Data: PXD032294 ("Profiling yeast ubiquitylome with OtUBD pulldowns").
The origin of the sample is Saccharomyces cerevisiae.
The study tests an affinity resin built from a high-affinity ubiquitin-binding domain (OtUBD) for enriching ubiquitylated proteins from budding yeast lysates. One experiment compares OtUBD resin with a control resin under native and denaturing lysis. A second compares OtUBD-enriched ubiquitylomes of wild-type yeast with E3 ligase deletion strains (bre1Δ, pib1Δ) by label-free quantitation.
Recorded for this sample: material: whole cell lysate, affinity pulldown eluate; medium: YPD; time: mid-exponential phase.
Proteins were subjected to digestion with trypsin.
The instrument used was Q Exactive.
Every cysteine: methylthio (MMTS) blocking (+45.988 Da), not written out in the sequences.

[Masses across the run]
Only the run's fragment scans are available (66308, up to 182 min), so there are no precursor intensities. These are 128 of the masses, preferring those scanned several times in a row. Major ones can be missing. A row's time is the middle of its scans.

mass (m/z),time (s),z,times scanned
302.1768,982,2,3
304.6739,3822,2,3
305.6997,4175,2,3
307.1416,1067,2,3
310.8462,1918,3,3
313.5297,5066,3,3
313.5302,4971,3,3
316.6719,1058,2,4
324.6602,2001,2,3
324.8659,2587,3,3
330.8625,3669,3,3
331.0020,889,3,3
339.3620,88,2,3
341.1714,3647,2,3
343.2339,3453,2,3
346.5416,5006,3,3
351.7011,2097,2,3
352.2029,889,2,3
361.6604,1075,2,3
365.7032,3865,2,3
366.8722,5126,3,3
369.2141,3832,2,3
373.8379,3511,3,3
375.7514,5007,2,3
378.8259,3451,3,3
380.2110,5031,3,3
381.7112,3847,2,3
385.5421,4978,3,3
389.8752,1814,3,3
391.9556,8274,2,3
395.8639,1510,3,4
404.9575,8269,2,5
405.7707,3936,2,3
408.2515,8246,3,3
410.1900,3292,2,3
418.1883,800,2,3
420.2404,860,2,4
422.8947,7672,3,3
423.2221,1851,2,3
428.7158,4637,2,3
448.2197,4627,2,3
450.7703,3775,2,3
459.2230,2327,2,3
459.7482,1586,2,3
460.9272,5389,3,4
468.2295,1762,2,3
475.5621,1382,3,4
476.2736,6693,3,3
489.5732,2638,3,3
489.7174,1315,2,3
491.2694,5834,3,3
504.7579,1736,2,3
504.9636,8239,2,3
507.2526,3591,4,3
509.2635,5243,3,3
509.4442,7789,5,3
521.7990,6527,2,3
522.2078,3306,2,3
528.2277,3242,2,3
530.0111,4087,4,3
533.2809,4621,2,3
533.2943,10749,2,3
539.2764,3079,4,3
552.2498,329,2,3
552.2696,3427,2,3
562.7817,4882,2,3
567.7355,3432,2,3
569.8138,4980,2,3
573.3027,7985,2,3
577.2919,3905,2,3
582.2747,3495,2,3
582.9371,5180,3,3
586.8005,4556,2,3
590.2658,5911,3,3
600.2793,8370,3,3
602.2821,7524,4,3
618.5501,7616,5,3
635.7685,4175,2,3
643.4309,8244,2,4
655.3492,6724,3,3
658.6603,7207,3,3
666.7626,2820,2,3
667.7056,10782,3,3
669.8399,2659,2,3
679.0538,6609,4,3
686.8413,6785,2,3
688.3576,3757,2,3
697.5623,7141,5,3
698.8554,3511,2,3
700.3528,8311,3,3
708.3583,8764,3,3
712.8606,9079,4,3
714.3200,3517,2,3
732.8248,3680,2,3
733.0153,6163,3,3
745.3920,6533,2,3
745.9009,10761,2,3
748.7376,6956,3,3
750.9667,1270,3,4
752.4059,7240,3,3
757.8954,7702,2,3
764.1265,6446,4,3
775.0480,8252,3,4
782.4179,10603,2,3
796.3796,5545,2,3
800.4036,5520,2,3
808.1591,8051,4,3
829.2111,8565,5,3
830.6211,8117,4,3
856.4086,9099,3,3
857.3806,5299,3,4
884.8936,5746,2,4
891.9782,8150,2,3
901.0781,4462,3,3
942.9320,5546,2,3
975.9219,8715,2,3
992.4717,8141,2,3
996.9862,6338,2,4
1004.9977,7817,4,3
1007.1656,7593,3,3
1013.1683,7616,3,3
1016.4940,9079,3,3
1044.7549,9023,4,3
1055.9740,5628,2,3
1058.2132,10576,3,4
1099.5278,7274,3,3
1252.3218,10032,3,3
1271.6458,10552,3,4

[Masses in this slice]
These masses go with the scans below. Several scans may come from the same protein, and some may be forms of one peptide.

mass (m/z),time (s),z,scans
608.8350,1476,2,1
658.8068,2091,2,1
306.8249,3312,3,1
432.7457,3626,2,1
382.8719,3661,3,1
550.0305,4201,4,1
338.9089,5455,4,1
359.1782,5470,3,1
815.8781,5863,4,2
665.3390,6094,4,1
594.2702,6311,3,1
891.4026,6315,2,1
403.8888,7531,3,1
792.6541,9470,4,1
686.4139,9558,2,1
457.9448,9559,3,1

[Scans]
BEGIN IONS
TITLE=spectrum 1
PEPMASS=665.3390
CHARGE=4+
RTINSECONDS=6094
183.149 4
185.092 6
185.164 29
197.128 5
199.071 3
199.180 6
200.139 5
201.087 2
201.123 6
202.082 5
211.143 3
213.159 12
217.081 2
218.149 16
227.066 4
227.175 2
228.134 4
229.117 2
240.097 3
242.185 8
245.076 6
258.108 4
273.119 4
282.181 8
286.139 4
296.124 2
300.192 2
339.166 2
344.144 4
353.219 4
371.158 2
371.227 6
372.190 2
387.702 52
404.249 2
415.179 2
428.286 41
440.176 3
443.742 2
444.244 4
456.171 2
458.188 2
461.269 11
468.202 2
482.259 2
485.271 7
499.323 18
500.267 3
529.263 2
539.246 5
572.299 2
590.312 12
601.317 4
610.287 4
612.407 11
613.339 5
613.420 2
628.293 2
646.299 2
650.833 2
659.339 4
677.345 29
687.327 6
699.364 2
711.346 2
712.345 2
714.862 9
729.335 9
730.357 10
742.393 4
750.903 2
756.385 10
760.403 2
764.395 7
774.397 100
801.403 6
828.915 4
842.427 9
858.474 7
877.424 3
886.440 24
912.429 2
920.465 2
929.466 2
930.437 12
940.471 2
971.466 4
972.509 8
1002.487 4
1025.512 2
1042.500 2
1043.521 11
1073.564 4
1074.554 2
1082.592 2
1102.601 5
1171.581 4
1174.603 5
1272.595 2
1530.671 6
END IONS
Annotation:
- 218.149: y(2)+
- 404.249: y(4)+
- 461.269: y(5)+
- 590.312: y(6)+
- 677.345: y(7)+
- 774.397: y(8)+
- 387.702: y(8)++
- 444.244: y(9)++
- 929.466: y(17)++
- 242.185: b(2)+
- 371.227: b(3)+
- 500.267: b(4)+
- 601.317: b(5)+
- 730.357: b(6)+
- 801.403: b(7)+
- 930.437: b(8)+
- 1043.521: b(9)+
- 650.833: b(11)++
- 714.862: b(12)++
- 764.395: b(13)++
- 828.915: b(14)++
- 200.139: y(2)-H2O+
- 201.123: y(2)-NH3+
- 300.192: y(3)-NH3+
- 572.299: y(6)-H2O+
- 659.339: y(7)-H2O+
- 756.385: y(8)-H2O+
- 920.465: y(17)-H2O++
- 353.219: b(3)-H2O+
- 482.259: b(4)-H2O+
- 712.345: b(6)-H2O+
- 912.429: b(8)-H2O+
- 1025.512: b(9)-H2O+
- 877.424: b(15)-H2O++
- 183.149: internal IP-CO
- 185.092: internal PS
- 199.071: internal SE-H2O
- 201.087: internal EA
- 211.143: internal IP
- 217.081: internal SE
- 227.066: internal ED-H2O
- 228.134: internal QV
- 229.117: internal VE
- 240.097: internal EQ-H2O
- 245.076: internal ED
- 258.108: internal EQ
- 344.144: internal VED
- 371.158: internal PSEG
- 458.188: internal PSEGS
- 485.271: internal KEQV
Peptide candidates:
#1 LKEETEAELKEQVEDIPSEGSVAK - 0.99
Protein: 25S rRNA (adenine(645)-N(1))-methyltransferase (RRP8, P38961)

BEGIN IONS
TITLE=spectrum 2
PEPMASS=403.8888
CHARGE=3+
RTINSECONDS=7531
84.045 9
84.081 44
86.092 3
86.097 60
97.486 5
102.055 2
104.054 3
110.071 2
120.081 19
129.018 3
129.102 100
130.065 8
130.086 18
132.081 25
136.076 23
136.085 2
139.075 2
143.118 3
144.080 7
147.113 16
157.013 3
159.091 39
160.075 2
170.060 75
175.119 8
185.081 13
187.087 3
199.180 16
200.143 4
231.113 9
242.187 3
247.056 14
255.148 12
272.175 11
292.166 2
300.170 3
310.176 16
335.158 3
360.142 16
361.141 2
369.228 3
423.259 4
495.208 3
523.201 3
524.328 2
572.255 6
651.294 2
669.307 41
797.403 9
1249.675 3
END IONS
Annotation:
- 147.113: y(1)+
- 310.176: y(2)+
- 423.259: y(3)+
- 572.255: y(4)+
- 669.307: y(5)+
- 335.158: y(5)++
- 797.403: y(6)+
- 300.170: b(2)+
- 129.102: y(1)-H2O+
- 130.086: y(1)-NH3+
- 292.166: y(2)-H2O+
- 272.175: a(2)+
- 360.142: internal PCI
- 523.201: internal PCIY
- 84.081: K-NH3 immonium
- 86.097: L/I immonium
- 136.076: Y immonium
- 159.091: W immonium
Peptide candidates:
#1 WLLKPCIYK - 0.99
Protein: 25S rRNA (adenine(645)-N(1))-methyltransferase (RRP8, P38961)

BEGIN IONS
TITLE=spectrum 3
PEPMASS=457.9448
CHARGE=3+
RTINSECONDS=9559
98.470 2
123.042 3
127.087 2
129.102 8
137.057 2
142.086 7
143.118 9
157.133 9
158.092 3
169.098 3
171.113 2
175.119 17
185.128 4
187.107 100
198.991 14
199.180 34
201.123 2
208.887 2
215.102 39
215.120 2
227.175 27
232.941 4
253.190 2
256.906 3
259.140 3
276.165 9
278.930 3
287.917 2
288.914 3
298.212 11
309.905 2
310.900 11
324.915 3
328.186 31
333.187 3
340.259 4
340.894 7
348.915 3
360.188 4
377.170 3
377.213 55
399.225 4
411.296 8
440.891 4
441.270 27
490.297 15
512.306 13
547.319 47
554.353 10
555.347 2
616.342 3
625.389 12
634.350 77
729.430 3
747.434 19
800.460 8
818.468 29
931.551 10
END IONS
Annotation:
- 175.119: y(1)+
- 276.165: y(2)+
- 377.213: y(3)+
- 490.297: y(4)+
- 547.319: y(5)+
- 634.350: y(6)+
- 747.434: y(7)+
- 818.468: y(8)+
- 931.551: y(9)+
- 215.102: b(2)+
- 328.186: b(3)+
- 441.270: b(4)+
- 554.353: b(5)+
- 625.389: b(6)+
- 158.092: y(1)-NH3+
- 259.140: y(2)-NH3+
- 360.188: y(3)-NH3+
- 616.342: y(6)-H2O+
- 729.430: y(7)-H2O+
- 800.460: y(8)-H2O+
- 187.107: a(2)+
- 143.118: internal GI-CO
- 157.133: internal IA-CO
- 171.113: internal GI
- 185.128: internal IA
- 199.180: internal LL-CO
- 201.123: internal LS
- 227.175: internal LL
- 298.212: internal LIA
- 340.259: internal LLI
- 411.296: internal LLIA
Peptide candidates:
#1 DVLLIALSGITTR - 0.99
Protein: Multifunctional tryptophan biosynthesis protein (TRP3, P00937)

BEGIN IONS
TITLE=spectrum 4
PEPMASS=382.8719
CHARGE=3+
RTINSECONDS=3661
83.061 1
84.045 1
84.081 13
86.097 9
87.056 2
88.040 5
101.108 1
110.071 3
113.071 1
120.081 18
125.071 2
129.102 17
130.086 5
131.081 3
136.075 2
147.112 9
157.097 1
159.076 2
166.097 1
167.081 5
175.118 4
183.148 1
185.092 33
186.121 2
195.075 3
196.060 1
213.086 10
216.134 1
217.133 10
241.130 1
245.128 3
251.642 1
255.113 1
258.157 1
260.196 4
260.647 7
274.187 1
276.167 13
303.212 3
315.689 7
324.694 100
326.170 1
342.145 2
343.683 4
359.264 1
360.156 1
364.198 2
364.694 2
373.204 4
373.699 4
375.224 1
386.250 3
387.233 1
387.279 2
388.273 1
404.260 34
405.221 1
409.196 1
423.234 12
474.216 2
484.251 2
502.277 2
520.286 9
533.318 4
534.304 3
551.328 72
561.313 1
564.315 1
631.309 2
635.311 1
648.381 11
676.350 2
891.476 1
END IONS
Annotation:
- 147.112: y(1)+
- 260.196: y(2)+
- 409.196: y(3)+
- 676.350: y(6)+
- 891.476: y(8)+
- 159.076: b(2)+
- 129.102: y(1)-H2O+
- 130.086: y(1)-NH3+
- 131.081: a(2)+
- 84.081: K-NH3 immonium
- 86.097: L/I immonium
- 101.108: K immonium
Peptide candidates:
#1 ASPSKGPICLK - 0.90
Protein: Multifunctional tryptophan biosynthesis protein (TRP3, P00937)

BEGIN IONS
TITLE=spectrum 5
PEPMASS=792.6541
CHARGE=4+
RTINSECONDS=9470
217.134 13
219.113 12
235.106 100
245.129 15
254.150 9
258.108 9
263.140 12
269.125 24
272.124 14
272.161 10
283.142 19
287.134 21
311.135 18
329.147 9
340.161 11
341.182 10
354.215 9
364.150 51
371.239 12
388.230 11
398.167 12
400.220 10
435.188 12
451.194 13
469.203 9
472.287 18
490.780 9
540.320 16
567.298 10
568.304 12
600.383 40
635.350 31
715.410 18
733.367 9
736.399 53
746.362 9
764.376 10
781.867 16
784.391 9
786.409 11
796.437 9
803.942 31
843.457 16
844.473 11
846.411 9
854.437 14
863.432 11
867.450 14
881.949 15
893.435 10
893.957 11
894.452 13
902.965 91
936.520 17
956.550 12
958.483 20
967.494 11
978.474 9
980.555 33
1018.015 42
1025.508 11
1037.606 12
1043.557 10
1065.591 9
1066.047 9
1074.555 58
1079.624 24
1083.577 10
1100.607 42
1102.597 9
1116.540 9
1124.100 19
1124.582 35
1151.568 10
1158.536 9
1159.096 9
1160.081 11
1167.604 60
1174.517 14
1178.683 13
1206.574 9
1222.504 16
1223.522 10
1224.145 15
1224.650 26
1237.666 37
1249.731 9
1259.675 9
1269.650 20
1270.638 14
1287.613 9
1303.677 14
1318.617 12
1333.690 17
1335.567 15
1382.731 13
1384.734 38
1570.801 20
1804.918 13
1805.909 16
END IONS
Annotation:
- 388.230: y(3)+
- 600.383: y(5)+
- 715.410: y(6)+
- 843.457: y(7)+
- 956.550: y(8)+
- 1100.607: y(10)+
- 1237.666: y(11)+
- 1384.734: y(12)+
- 1570.801: y(13)+
- 854.437: y(14)++
- 1804.918: y(15)+
- 902.965: y(15)++
- 967.494: y(16)++
- 1018.015: y(17)++
- 1074.555: y(18)++
- 1124.100: y(19)++
- 1167.604: y(20)++
- 1224.145: y(21)++
- 1259.675: y(22)++
- 235.106: b(2)+
- 364.150: b(3)+
- 435.188: b(4)+
- 1083.577: y(10)-NH3+
- 893.957: y(15)-H2O++
- 958.483: y(16)-H2O++
- 1066.047: y(18)-NH3++
- 1159.096: y(20)-NH3++
- 1025.508: b(19)-H2O++
- 254.150: internal SAI-H2O
- 258.108: internal EAG
- 272.124: internal AEA
- 272.161: internal SAI
- 287.134: internal AGAS
- 329.147: internal AEAG
- 894.452: y(15)-H2O++ isotope
- 1224.650: y(21)++ isotope
- 1805.909: y(15)+ isotope
Peptide candidates:
#1 YAEAGASAISVLTEPHWFHGSLQDLVNVR - 0.99
Protein: Multifunctional tryptophan biosynthesis protein (TRP3, P00937)

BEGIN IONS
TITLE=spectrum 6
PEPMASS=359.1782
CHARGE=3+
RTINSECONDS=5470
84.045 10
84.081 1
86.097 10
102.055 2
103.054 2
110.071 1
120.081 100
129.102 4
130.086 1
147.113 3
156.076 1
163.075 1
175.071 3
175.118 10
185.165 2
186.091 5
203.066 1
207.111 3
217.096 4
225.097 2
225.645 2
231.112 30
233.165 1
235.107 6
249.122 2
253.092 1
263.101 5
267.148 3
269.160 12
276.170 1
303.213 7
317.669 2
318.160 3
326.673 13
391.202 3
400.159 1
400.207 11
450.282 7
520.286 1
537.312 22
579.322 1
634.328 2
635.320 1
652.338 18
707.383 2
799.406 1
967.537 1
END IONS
Annotation:
- 175.118: y(1)+
- 303.213: y(2)+
- 450.282: y(3)+
- 225.645: y(3)++
- 537.312: y(4)+
- 269.160: y(4)++
- 652.338: y(5)+
- 326.673: y(5)++
- 799.406: y(6)+
- 400.207: y(6)++
- 520.286: y(4)-NH3+
- 634.328: y(5)-H2O+
- 317.669: y(5)-H2O++
- 318.160: y(5)-NH3++
- 391.202: y(6)-H2O++
- 102.055: a(1)+
- 249.122: a(2)+
- 175.071: internal DS-CO
- 203.066: internal DS
- 207.111: internal SF-CO
- 217.096: internal SF-H2O
- 235.107: internal SF
- 263.101: internal FD
- 276.170: internal FK
- 84.045: E-H2O immonium
- 84.081: K-NH3 immonium
- 120.081: F immonium
Peptide candidates:
#1 EFFDSFKR - 0.99
Protein: Valine/tyrosine/tryptophan amino-acid permease 1 (TAT1, P38085)

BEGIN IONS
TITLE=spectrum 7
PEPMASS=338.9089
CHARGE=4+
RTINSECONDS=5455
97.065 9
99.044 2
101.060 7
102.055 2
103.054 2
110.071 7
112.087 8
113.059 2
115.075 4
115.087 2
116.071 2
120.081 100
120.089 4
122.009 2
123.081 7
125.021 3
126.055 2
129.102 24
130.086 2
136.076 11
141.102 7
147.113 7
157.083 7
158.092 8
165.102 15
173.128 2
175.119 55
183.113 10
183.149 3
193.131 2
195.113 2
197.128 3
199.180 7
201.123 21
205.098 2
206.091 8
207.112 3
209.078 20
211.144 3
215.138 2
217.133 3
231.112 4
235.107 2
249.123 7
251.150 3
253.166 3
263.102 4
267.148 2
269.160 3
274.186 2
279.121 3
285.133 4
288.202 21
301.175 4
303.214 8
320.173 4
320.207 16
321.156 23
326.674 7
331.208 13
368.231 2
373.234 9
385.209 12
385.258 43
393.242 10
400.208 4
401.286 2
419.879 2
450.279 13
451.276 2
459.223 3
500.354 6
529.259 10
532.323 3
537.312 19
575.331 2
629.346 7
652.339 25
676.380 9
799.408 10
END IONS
Compared with scan 6, this peptide measures about 277.09 Da heavier. Recurring here: scan 6's y(2)+, y(3)+, y(4)+, y(4)++, y(5)+, y(5)++, y(6)+ and y(6)++.
Annotation:
- 175.119: y(1)+
- 303.214: y(2)+
- 450.279: y(3)+
- 537.312: y(4)+
- 269.160: y(4)++
- 652.339: y(5)+
- 326.674: y(5)++
- 799.408: y(6)+
- 400.208: y(6)++
- 158.092: y(1)-NH3+
- 217.133: y(3)-NH3++
- 529.259: y(8)-H2O++
- 122.009: a(1)+
- 102.055: E immonium
- 112.087: R-NH3 immonium
- 120.081: F immonium
Peptide candidates:
#1 CKEFFDSFKR - 0.99
Protein: Valine/tyrosine/tryptophan amino-acid permease 1 (TAT1, P38085)

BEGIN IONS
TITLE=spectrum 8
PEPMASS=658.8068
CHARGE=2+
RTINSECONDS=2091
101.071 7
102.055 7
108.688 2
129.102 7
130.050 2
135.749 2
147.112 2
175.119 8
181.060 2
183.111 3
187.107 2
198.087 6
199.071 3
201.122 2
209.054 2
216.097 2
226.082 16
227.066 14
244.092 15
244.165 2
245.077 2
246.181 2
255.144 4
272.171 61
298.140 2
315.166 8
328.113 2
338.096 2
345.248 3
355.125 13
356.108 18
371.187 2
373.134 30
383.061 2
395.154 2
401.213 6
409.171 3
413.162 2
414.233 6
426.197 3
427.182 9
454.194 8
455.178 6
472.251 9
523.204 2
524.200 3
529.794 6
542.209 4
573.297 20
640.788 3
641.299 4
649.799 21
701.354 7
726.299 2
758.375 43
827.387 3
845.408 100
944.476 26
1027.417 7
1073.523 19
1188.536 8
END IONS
Annotation:
- 175.119: y(1)+
- 272.171: y(2)+
- 401.213: y(3)+
- 472.251: y(4)+
- 573.297: y(5)+
- 701.354: y(6)+
- 758.375: y(7)+
- 845.408: y(8)+
- 944.476: y(9)+
- 1073.523: y(10)+
- 1188.536: y(11)+
- 244.092: b(2)+
- 373.134: b(3)+
- 255.144: y(2)-NH3+
- 226.082: b(2)-H2O+
- 227.066: b(2)-NH3+
- 355.125: b(3)-H2O+
- 356.108: b(3)-NH3+
- 454.194: b(4)-H2O+
- 455.178: b(4)-NH3+
- 542.209: b(5)-NH3+
- 726.299: b(7)-H2O+
- 101.071: a(1)+
- 216.097: a(2)+
- 649.799: parent-H2O++
- 187.107: internal VS
- 245.077: internal DE
- 298.140: internal AEP
- 102.055: E immonium
Peptide candidates:
#1 QDEVSGQTAEPR - 0.99
Protein: Valine/tyrosine/tryptophan amino-acid permease 1 (TAT1, P38085)

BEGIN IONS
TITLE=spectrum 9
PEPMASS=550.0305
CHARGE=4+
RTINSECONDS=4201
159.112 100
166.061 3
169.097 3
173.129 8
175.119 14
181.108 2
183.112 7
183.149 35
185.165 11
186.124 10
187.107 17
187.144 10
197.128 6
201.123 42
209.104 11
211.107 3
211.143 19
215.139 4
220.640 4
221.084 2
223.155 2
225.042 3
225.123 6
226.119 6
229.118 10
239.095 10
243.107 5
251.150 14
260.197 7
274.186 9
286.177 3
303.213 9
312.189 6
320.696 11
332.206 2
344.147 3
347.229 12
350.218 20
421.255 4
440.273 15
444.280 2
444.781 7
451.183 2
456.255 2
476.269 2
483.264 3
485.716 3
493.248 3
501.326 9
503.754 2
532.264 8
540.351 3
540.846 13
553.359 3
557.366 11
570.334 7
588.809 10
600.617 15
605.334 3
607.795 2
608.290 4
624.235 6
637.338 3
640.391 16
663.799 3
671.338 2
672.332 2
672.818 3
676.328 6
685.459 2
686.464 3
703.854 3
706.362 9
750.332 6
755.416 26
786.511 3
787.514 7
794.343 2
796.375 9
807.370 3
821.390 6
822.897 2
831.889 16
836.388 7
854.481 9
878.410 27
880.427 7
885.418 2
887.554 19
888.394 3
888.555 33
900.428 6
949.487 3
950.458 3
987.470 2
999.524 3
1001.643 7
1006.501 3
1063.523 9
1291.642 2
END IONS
Annotation:
- 175.119: y(1)+
- 303.213: y(2)+
- 440.273: y(3)+
- 220.640: y(3)++
- 553.359: y(4)+
- 640.391: y(5)+
- 320.696: y(5)++
- 755.416: y(6)+
- 854.481: y(7)+
- 605.334: y(10)++
- 483.264: y(12)+++
- 229.118: b(2)+
- 344.147: b(3)+
- 750.332: b(6)+
- 608.290: b(10)++
- 312.189: y(5)-NH3++
- 211.107: b(2)-H2O+
- 485.716: b(8)-H2O++
- 663.799: b(11)-NH3++
- 201.123: a(2)+
Peptide candidates:
#1 DLDKYDHTINQVDSLHKR - 0.99
Protein: Protein SSO1 (SSO1, P32867)

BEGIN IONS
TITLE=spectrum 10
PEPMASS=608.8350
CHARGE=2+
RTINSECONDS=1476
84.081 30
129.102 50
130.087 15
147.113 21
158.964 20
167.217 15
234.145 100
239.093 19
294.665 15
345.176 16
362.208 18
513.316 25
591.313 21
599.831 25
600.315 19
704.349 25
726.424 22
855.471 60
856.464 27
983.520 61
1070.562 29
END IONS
Annotation:
- 147.113: y(1)+
- 234.145: y(2)+
- 362.208: y(3)+
- 704.349: y(6)+
- 513.316: b(4)+
- 726.424: b(6)+
- 855.471: b(7)+
- 983.520: b(8)+
- 1070.562: b(9)+
- 129.102: y(1)-H2O+
- 130.087: y(1)-NH3+
- 345.176: y(3)-NH3+
- 599.831: parent-H2O++
- 600.315: parent-NH3++
- 84.081: K-NH3 immonium
Peptide candidates:
#1 RKIDVNEQSK - 0.99
Protein: Multifunctional tryptophan biosynthesis protein (TRP3, P00937)

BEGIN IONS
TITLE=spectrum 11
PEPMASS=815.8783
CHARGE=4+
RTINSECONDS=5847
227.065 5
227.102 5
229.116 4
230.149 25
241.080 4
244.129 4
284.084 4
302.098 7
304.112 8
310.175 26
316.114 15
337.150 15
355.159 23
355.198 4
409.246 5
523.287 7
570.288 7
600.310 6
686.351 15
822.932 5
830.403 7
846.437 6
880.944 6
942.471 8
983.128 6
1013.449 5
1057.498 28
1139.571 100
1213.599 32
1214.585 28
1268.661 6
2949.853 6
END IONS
Annotation: none
Peptide candidates: unidentified

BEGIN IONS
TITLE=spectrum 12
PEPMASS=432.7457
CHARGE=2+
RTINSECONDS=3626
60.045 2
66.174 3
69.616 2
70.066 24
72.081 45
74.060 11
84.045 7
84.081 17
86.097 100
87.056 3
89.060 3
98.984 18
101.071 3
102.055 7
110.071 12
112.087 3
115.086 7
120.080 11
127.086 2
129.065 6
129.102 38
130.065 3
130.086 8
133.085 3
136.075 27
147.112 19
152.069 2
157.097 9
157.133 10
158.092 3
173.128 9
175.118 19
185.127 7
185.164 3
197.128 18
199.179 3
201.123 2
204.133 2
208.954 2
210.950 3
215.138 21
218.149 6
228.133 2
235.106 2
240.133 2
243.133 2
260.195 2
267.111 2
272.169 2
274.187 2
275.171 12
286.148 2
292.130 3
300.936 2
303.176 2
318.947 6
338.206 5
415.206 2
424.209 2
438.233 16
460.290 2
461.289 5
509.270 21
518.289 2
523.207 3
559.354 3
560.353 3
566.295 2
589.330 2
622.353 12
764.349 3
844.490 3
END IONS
Annotation:
- 147.112: y(1)+
- 218.149: y(2)+
- 275.171: y(3)+
- 438.233: y(4)+
- 509.270: y(5)+
- 622.353: y(6)+
- 243.133: b(2)+
- 129.102: y(1)-H2O+
- 130.086: y(1)-NH3+
- 201.123: y(2)-NH3+
- 338.206: b(3)-H2O+
- 102.055: a(1)+
- 215.138: a(2)+
- 101.071: internal GA-CO
- 129.065: internal GA
- 157.133: internal LA-CO
- 185.127: internal LA
- 235.106: internal AY
- 292.130: internal AYG
- 84.045: E-H2O immonium
- 84.081: K-NH3 immonium
- 86.097: L/I immonium
- 136.075: Y immonium
Peptide candidates:
#1 EILAYGAK - 0.99
Protein: Pre-mRNA-splicing factor SYF1 (SYF1, Q04048)

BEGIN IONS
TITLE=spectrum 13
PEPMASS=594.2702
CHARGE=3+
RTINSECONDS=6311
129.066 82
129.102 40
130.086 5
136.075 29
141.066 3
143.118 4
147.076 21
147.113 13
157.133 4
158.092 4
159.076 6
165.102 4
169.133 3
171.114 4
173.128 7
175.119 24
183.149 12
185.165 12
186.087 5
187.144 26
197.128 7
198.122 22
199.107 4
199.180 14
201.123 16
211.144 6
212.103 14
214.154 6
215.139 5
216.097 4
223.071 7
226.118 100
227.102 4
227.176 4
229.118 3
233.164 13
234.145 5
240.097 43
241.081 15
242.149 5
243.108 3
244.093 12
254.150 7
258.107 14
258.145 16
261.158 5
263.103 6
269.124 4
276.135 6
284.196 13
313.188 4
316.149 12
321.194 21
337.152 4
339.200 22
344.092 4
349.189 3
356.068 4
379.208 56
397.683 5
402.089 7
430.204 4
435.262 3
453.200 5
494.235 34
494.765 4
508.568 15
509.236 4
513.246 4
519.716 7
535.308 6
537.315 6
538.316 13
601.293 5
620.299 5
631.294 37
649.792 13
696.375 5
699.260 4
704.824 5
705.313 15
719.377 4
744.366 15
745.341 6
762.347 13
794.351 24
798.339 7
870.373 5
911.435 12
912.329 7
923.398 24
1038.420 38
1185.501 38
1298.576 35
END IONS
Annotation:
- 175.119: y(1)+
- 379.208: y(3)+
- 494.235: y(4)+
- 631.294: y(5)+
- 316.149: y(5)++
- 794.351: y(6)+
- 397.683: y(6)++
- 923.398: y(7)+
- 1038.420: y(8)+
- 519.716: y(8)++
- 1185.501: y(9)+
- 1298.576: y(10)+
- 649.792: y(10)++
- 762.347: y(12)++
- 508.568: y(12)+++
- 258.107: b(2)+
- 158.092: y(1)-NH3+
- 453.200: y(7)-H2O++
- 705.313: y(11)-NH3++
- 240.097: b(2)-H2O+
- 241.081: b(2)-NH3+
- 337.152: b(3)-H2O+
- 339.200: internal PQL
- 601.293: internal PQLFD
- 136.075: Y immonium
Peptide candidates:
#1 EQPQLFDEYHDGFR - 0.99
Protein: 25S rRNA (adenine(645)-N(1))-methyltransferase (RRP8, P38961)

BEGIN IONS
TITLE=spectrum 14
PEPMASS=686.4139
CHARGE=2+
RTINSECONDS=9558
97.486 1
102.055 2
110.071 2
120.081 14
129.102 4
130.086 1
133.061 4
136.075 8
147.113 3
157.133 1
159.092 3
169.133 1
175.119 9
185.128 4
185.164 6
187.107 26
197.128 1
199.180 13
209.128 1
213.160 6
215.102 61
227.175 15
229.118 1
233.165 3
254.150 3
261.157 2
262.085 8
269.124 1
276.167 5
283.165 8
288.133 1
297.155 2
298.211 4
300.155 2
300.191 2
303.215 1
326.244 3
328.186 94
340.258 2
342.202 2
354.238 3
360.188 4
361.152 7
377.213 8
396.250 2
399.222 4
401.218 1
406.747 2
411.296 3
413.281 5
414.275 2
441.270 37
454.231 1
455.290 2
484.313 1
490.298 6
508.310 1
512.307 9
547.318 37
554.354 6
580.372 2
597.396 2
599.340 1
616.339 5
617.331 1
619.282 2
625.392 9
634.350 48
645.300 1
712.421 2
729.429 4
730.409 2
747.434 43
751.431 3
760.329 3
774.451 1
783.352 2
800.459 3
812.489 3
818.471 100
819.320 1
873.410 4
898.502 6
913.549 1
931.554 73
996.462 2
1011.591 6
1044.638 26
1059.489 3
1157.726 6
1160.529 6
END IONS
Same neutral mass as scan 3, in a different charge state and at about the same time. Recurring here: that scan's y(2)+, y(3)+, y(4)+, y(5)+, y(6)+, y(7)+, y(8)+ and y(9)+.
Annotation:
- 175.119: y(1)+
- 276.167: y(2)+
- 377.213: y(3)+
- 490.298: y(4)+
- 547.318: y(5)+
- 634.350: y(6)+
- 747.434: y(7)+
- 818.471: y(8)+
- 931.554: y(9)+
- 1044.638: y(10)+
- 1157.726: y(11)+
- 215.102: b(2)+
- 328.186: b(3)+
- 441.270: b(4)+
- 554.354: b(5)+
- 625.392: b(6)+
- 360.188: y(3)-NH3+
- 616.339: y(6)-H2O+
- 729.429: y(7)-H2O+
- 730.409: y(7)-NH3+
- 800.459: y(8)-H2O+
- 913.549: y(9)-H2O+
- 187.107: a(2)+
- 300.191: a(3)+
- 597.396: a(6)+
- 157.133: internal IA-CO
- 185.128: internal IA
- 185.164: internal VL-CO
- 199.180: internal LL-CO
- 213.160: internal VL
- 227.175: internal LL
- 298.211: internal LIA
- 326.244: internal VLL
- 340.258: internal LLI
- 411.296: internal LLIA
Peptide candidates:
#1 DVLLIALSGITTR - 0.99
Protein: Multifunctional tryptophan biosynthesis protein (TRP3, P00937)

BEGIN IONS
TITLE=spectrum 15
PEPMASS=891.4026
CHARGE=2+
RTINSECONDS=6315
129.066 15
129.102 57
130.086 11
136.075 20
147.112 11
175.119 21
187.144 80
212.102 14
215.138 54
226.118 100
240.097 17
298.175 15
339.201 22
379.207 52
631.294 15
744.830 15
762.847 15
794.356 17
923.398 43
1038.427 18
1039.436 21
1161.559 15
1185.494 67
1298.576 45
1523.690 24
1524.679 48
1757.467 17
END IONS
Annotation:
- 175.119: y(1)+
- 379.207: y(3)+
- 631.294: y(5)+
- 794.356: y(6)+
- 923.398: y(7)+
- 1038.427: y(8)+
- 1185.494: y(9)+
- 1298.576: y(10)+
- 1523.690: y(12)+
- 240.097: b(2)-H2O+
- 339.201: internal PQL
- 136.075: Y immonium
- 1039.436: y(8)+ isotope
Peptide candidates:
#1 EQPQLFDEYHDGFR isolated at M+1 - 0.98
Protein: 25S rRNA (adenine(645)-N(1))-methyltransferase (RRP8, P38961)

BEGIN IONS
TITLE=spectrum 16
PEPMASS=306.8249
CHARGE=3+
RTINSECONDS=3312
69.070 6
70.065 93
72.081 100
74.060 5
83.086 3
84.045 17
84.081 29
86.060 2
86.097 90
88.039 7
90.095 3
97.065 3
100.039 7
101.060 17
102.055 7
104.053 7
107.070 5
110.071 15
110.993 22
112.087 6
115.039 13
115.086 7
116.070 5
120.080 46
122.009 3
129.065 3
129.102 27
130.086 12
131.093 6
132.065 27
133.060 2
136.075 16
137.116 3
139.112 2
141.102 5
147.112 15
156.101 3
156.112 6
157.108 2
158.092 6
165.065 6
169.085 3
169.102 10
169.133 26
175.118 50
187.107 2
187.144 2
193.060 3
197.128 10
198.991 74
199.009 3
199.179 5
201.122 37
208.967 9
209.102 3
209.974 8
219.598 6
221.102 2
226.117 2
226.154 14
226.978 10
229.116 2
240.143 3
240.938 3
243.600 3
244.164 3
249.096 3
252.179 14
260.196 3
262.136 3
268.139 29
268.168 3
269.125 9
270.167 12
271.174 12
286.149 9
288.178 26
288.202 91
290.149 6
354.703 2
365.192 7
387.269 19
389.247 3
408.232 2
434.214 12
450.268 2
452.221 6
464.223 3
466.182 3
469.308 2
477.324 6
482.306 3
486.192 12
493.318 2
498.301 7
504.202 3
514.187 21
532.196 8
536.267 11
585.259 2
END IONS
Annotation:
- 175.118: y(1)+
- 288.202: y(2)+
- 387.269: y(3)+
- 536.267: y(4)+
- 286.149: b(2)+
- 532.196: b(4)+
- 157.108: y(1)-H2O+
- 158.092: y(1)-NH3+
- 271.174: y(2)-NH3+
- 268.139: b(2)-H2O+
- 269.125: b(2)-NH3+
- 365.192: b(3)-H2O+
- 514.187: b(4)-H2O+
- 102.055: a(1)+
- 504.202: a(4)+
- 70.065: P immonium
- 72.081: V immonium
- 84.045: E-H2O immonium
- 86.097: L/I immonium
- 112.087: R-NH3 immonium
Peptide candidates:
#1 ERPCVLR - 0.90
Protein: Multifunctional tryptophan biosynthesis protein (TRP3, P00937)

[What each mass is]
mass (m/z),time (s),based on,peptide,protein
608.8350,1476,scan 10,RKIDVNEQSK,TRP3
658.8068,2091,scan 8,QDEVSGQTAEPR,TAT1
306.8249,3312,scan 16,ERPCVLR,TRP3
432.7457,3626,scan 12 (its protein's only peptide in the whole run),EILAYGAK,SYF1 (rests on one peptide)
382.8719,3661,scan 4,ASPSKGPICLK,TRP3
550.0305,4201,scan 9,DLDKYDHTINQVDSLHKR,SSO1
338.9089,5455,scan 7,CKEFFDSFKR,TAT1
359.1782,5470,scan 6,EFFDSFKR,TAT1
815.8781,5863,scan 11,no label,-
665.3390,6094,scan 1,LKEETEAELKEQVEDIPSEGSVAK,RRP8
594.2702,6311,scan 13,EQPQLFDEYHDGFR,RRP8
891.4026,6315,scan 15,EQPQLFDEYHDGFR isolated at M+1,RRP8
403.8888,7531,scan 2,WLLKPCIYK,RRP8
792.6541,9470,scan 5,YAEAGASAISVLTEPHWFHGSLQDLVNVR,TRP3
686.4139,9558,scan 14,DVLLIALSGITTR,TRP3
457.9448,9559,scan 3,DVLLIALSGITTR,TRP3

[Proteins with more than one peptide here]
- Scans 1, 2, 13 and 15: 3 peptides of 25S rRNA (adenine(645)-N(1))-methyltransferase (RRP8, P38961). These scans cover residues 45-68, 147-160 and 382-390 of its 392 residues.
- Scans 3, 4, 5, 10, 14 and 16: 5 peptides of Multifunctional tryptophan biosynthesis protein (TRP3, P00937). These scans cover residues 224-233, 277-287, 297-325, 336-342 and 437-449 of its 484 residues.
- Scans 6, 7 and 8: 3 peptides of Valine/tyrosine/tryptophan amino-acid permease 1 (TAT1, P38085). These scans cover residues 40-51 and 63-72 of its 619 residues.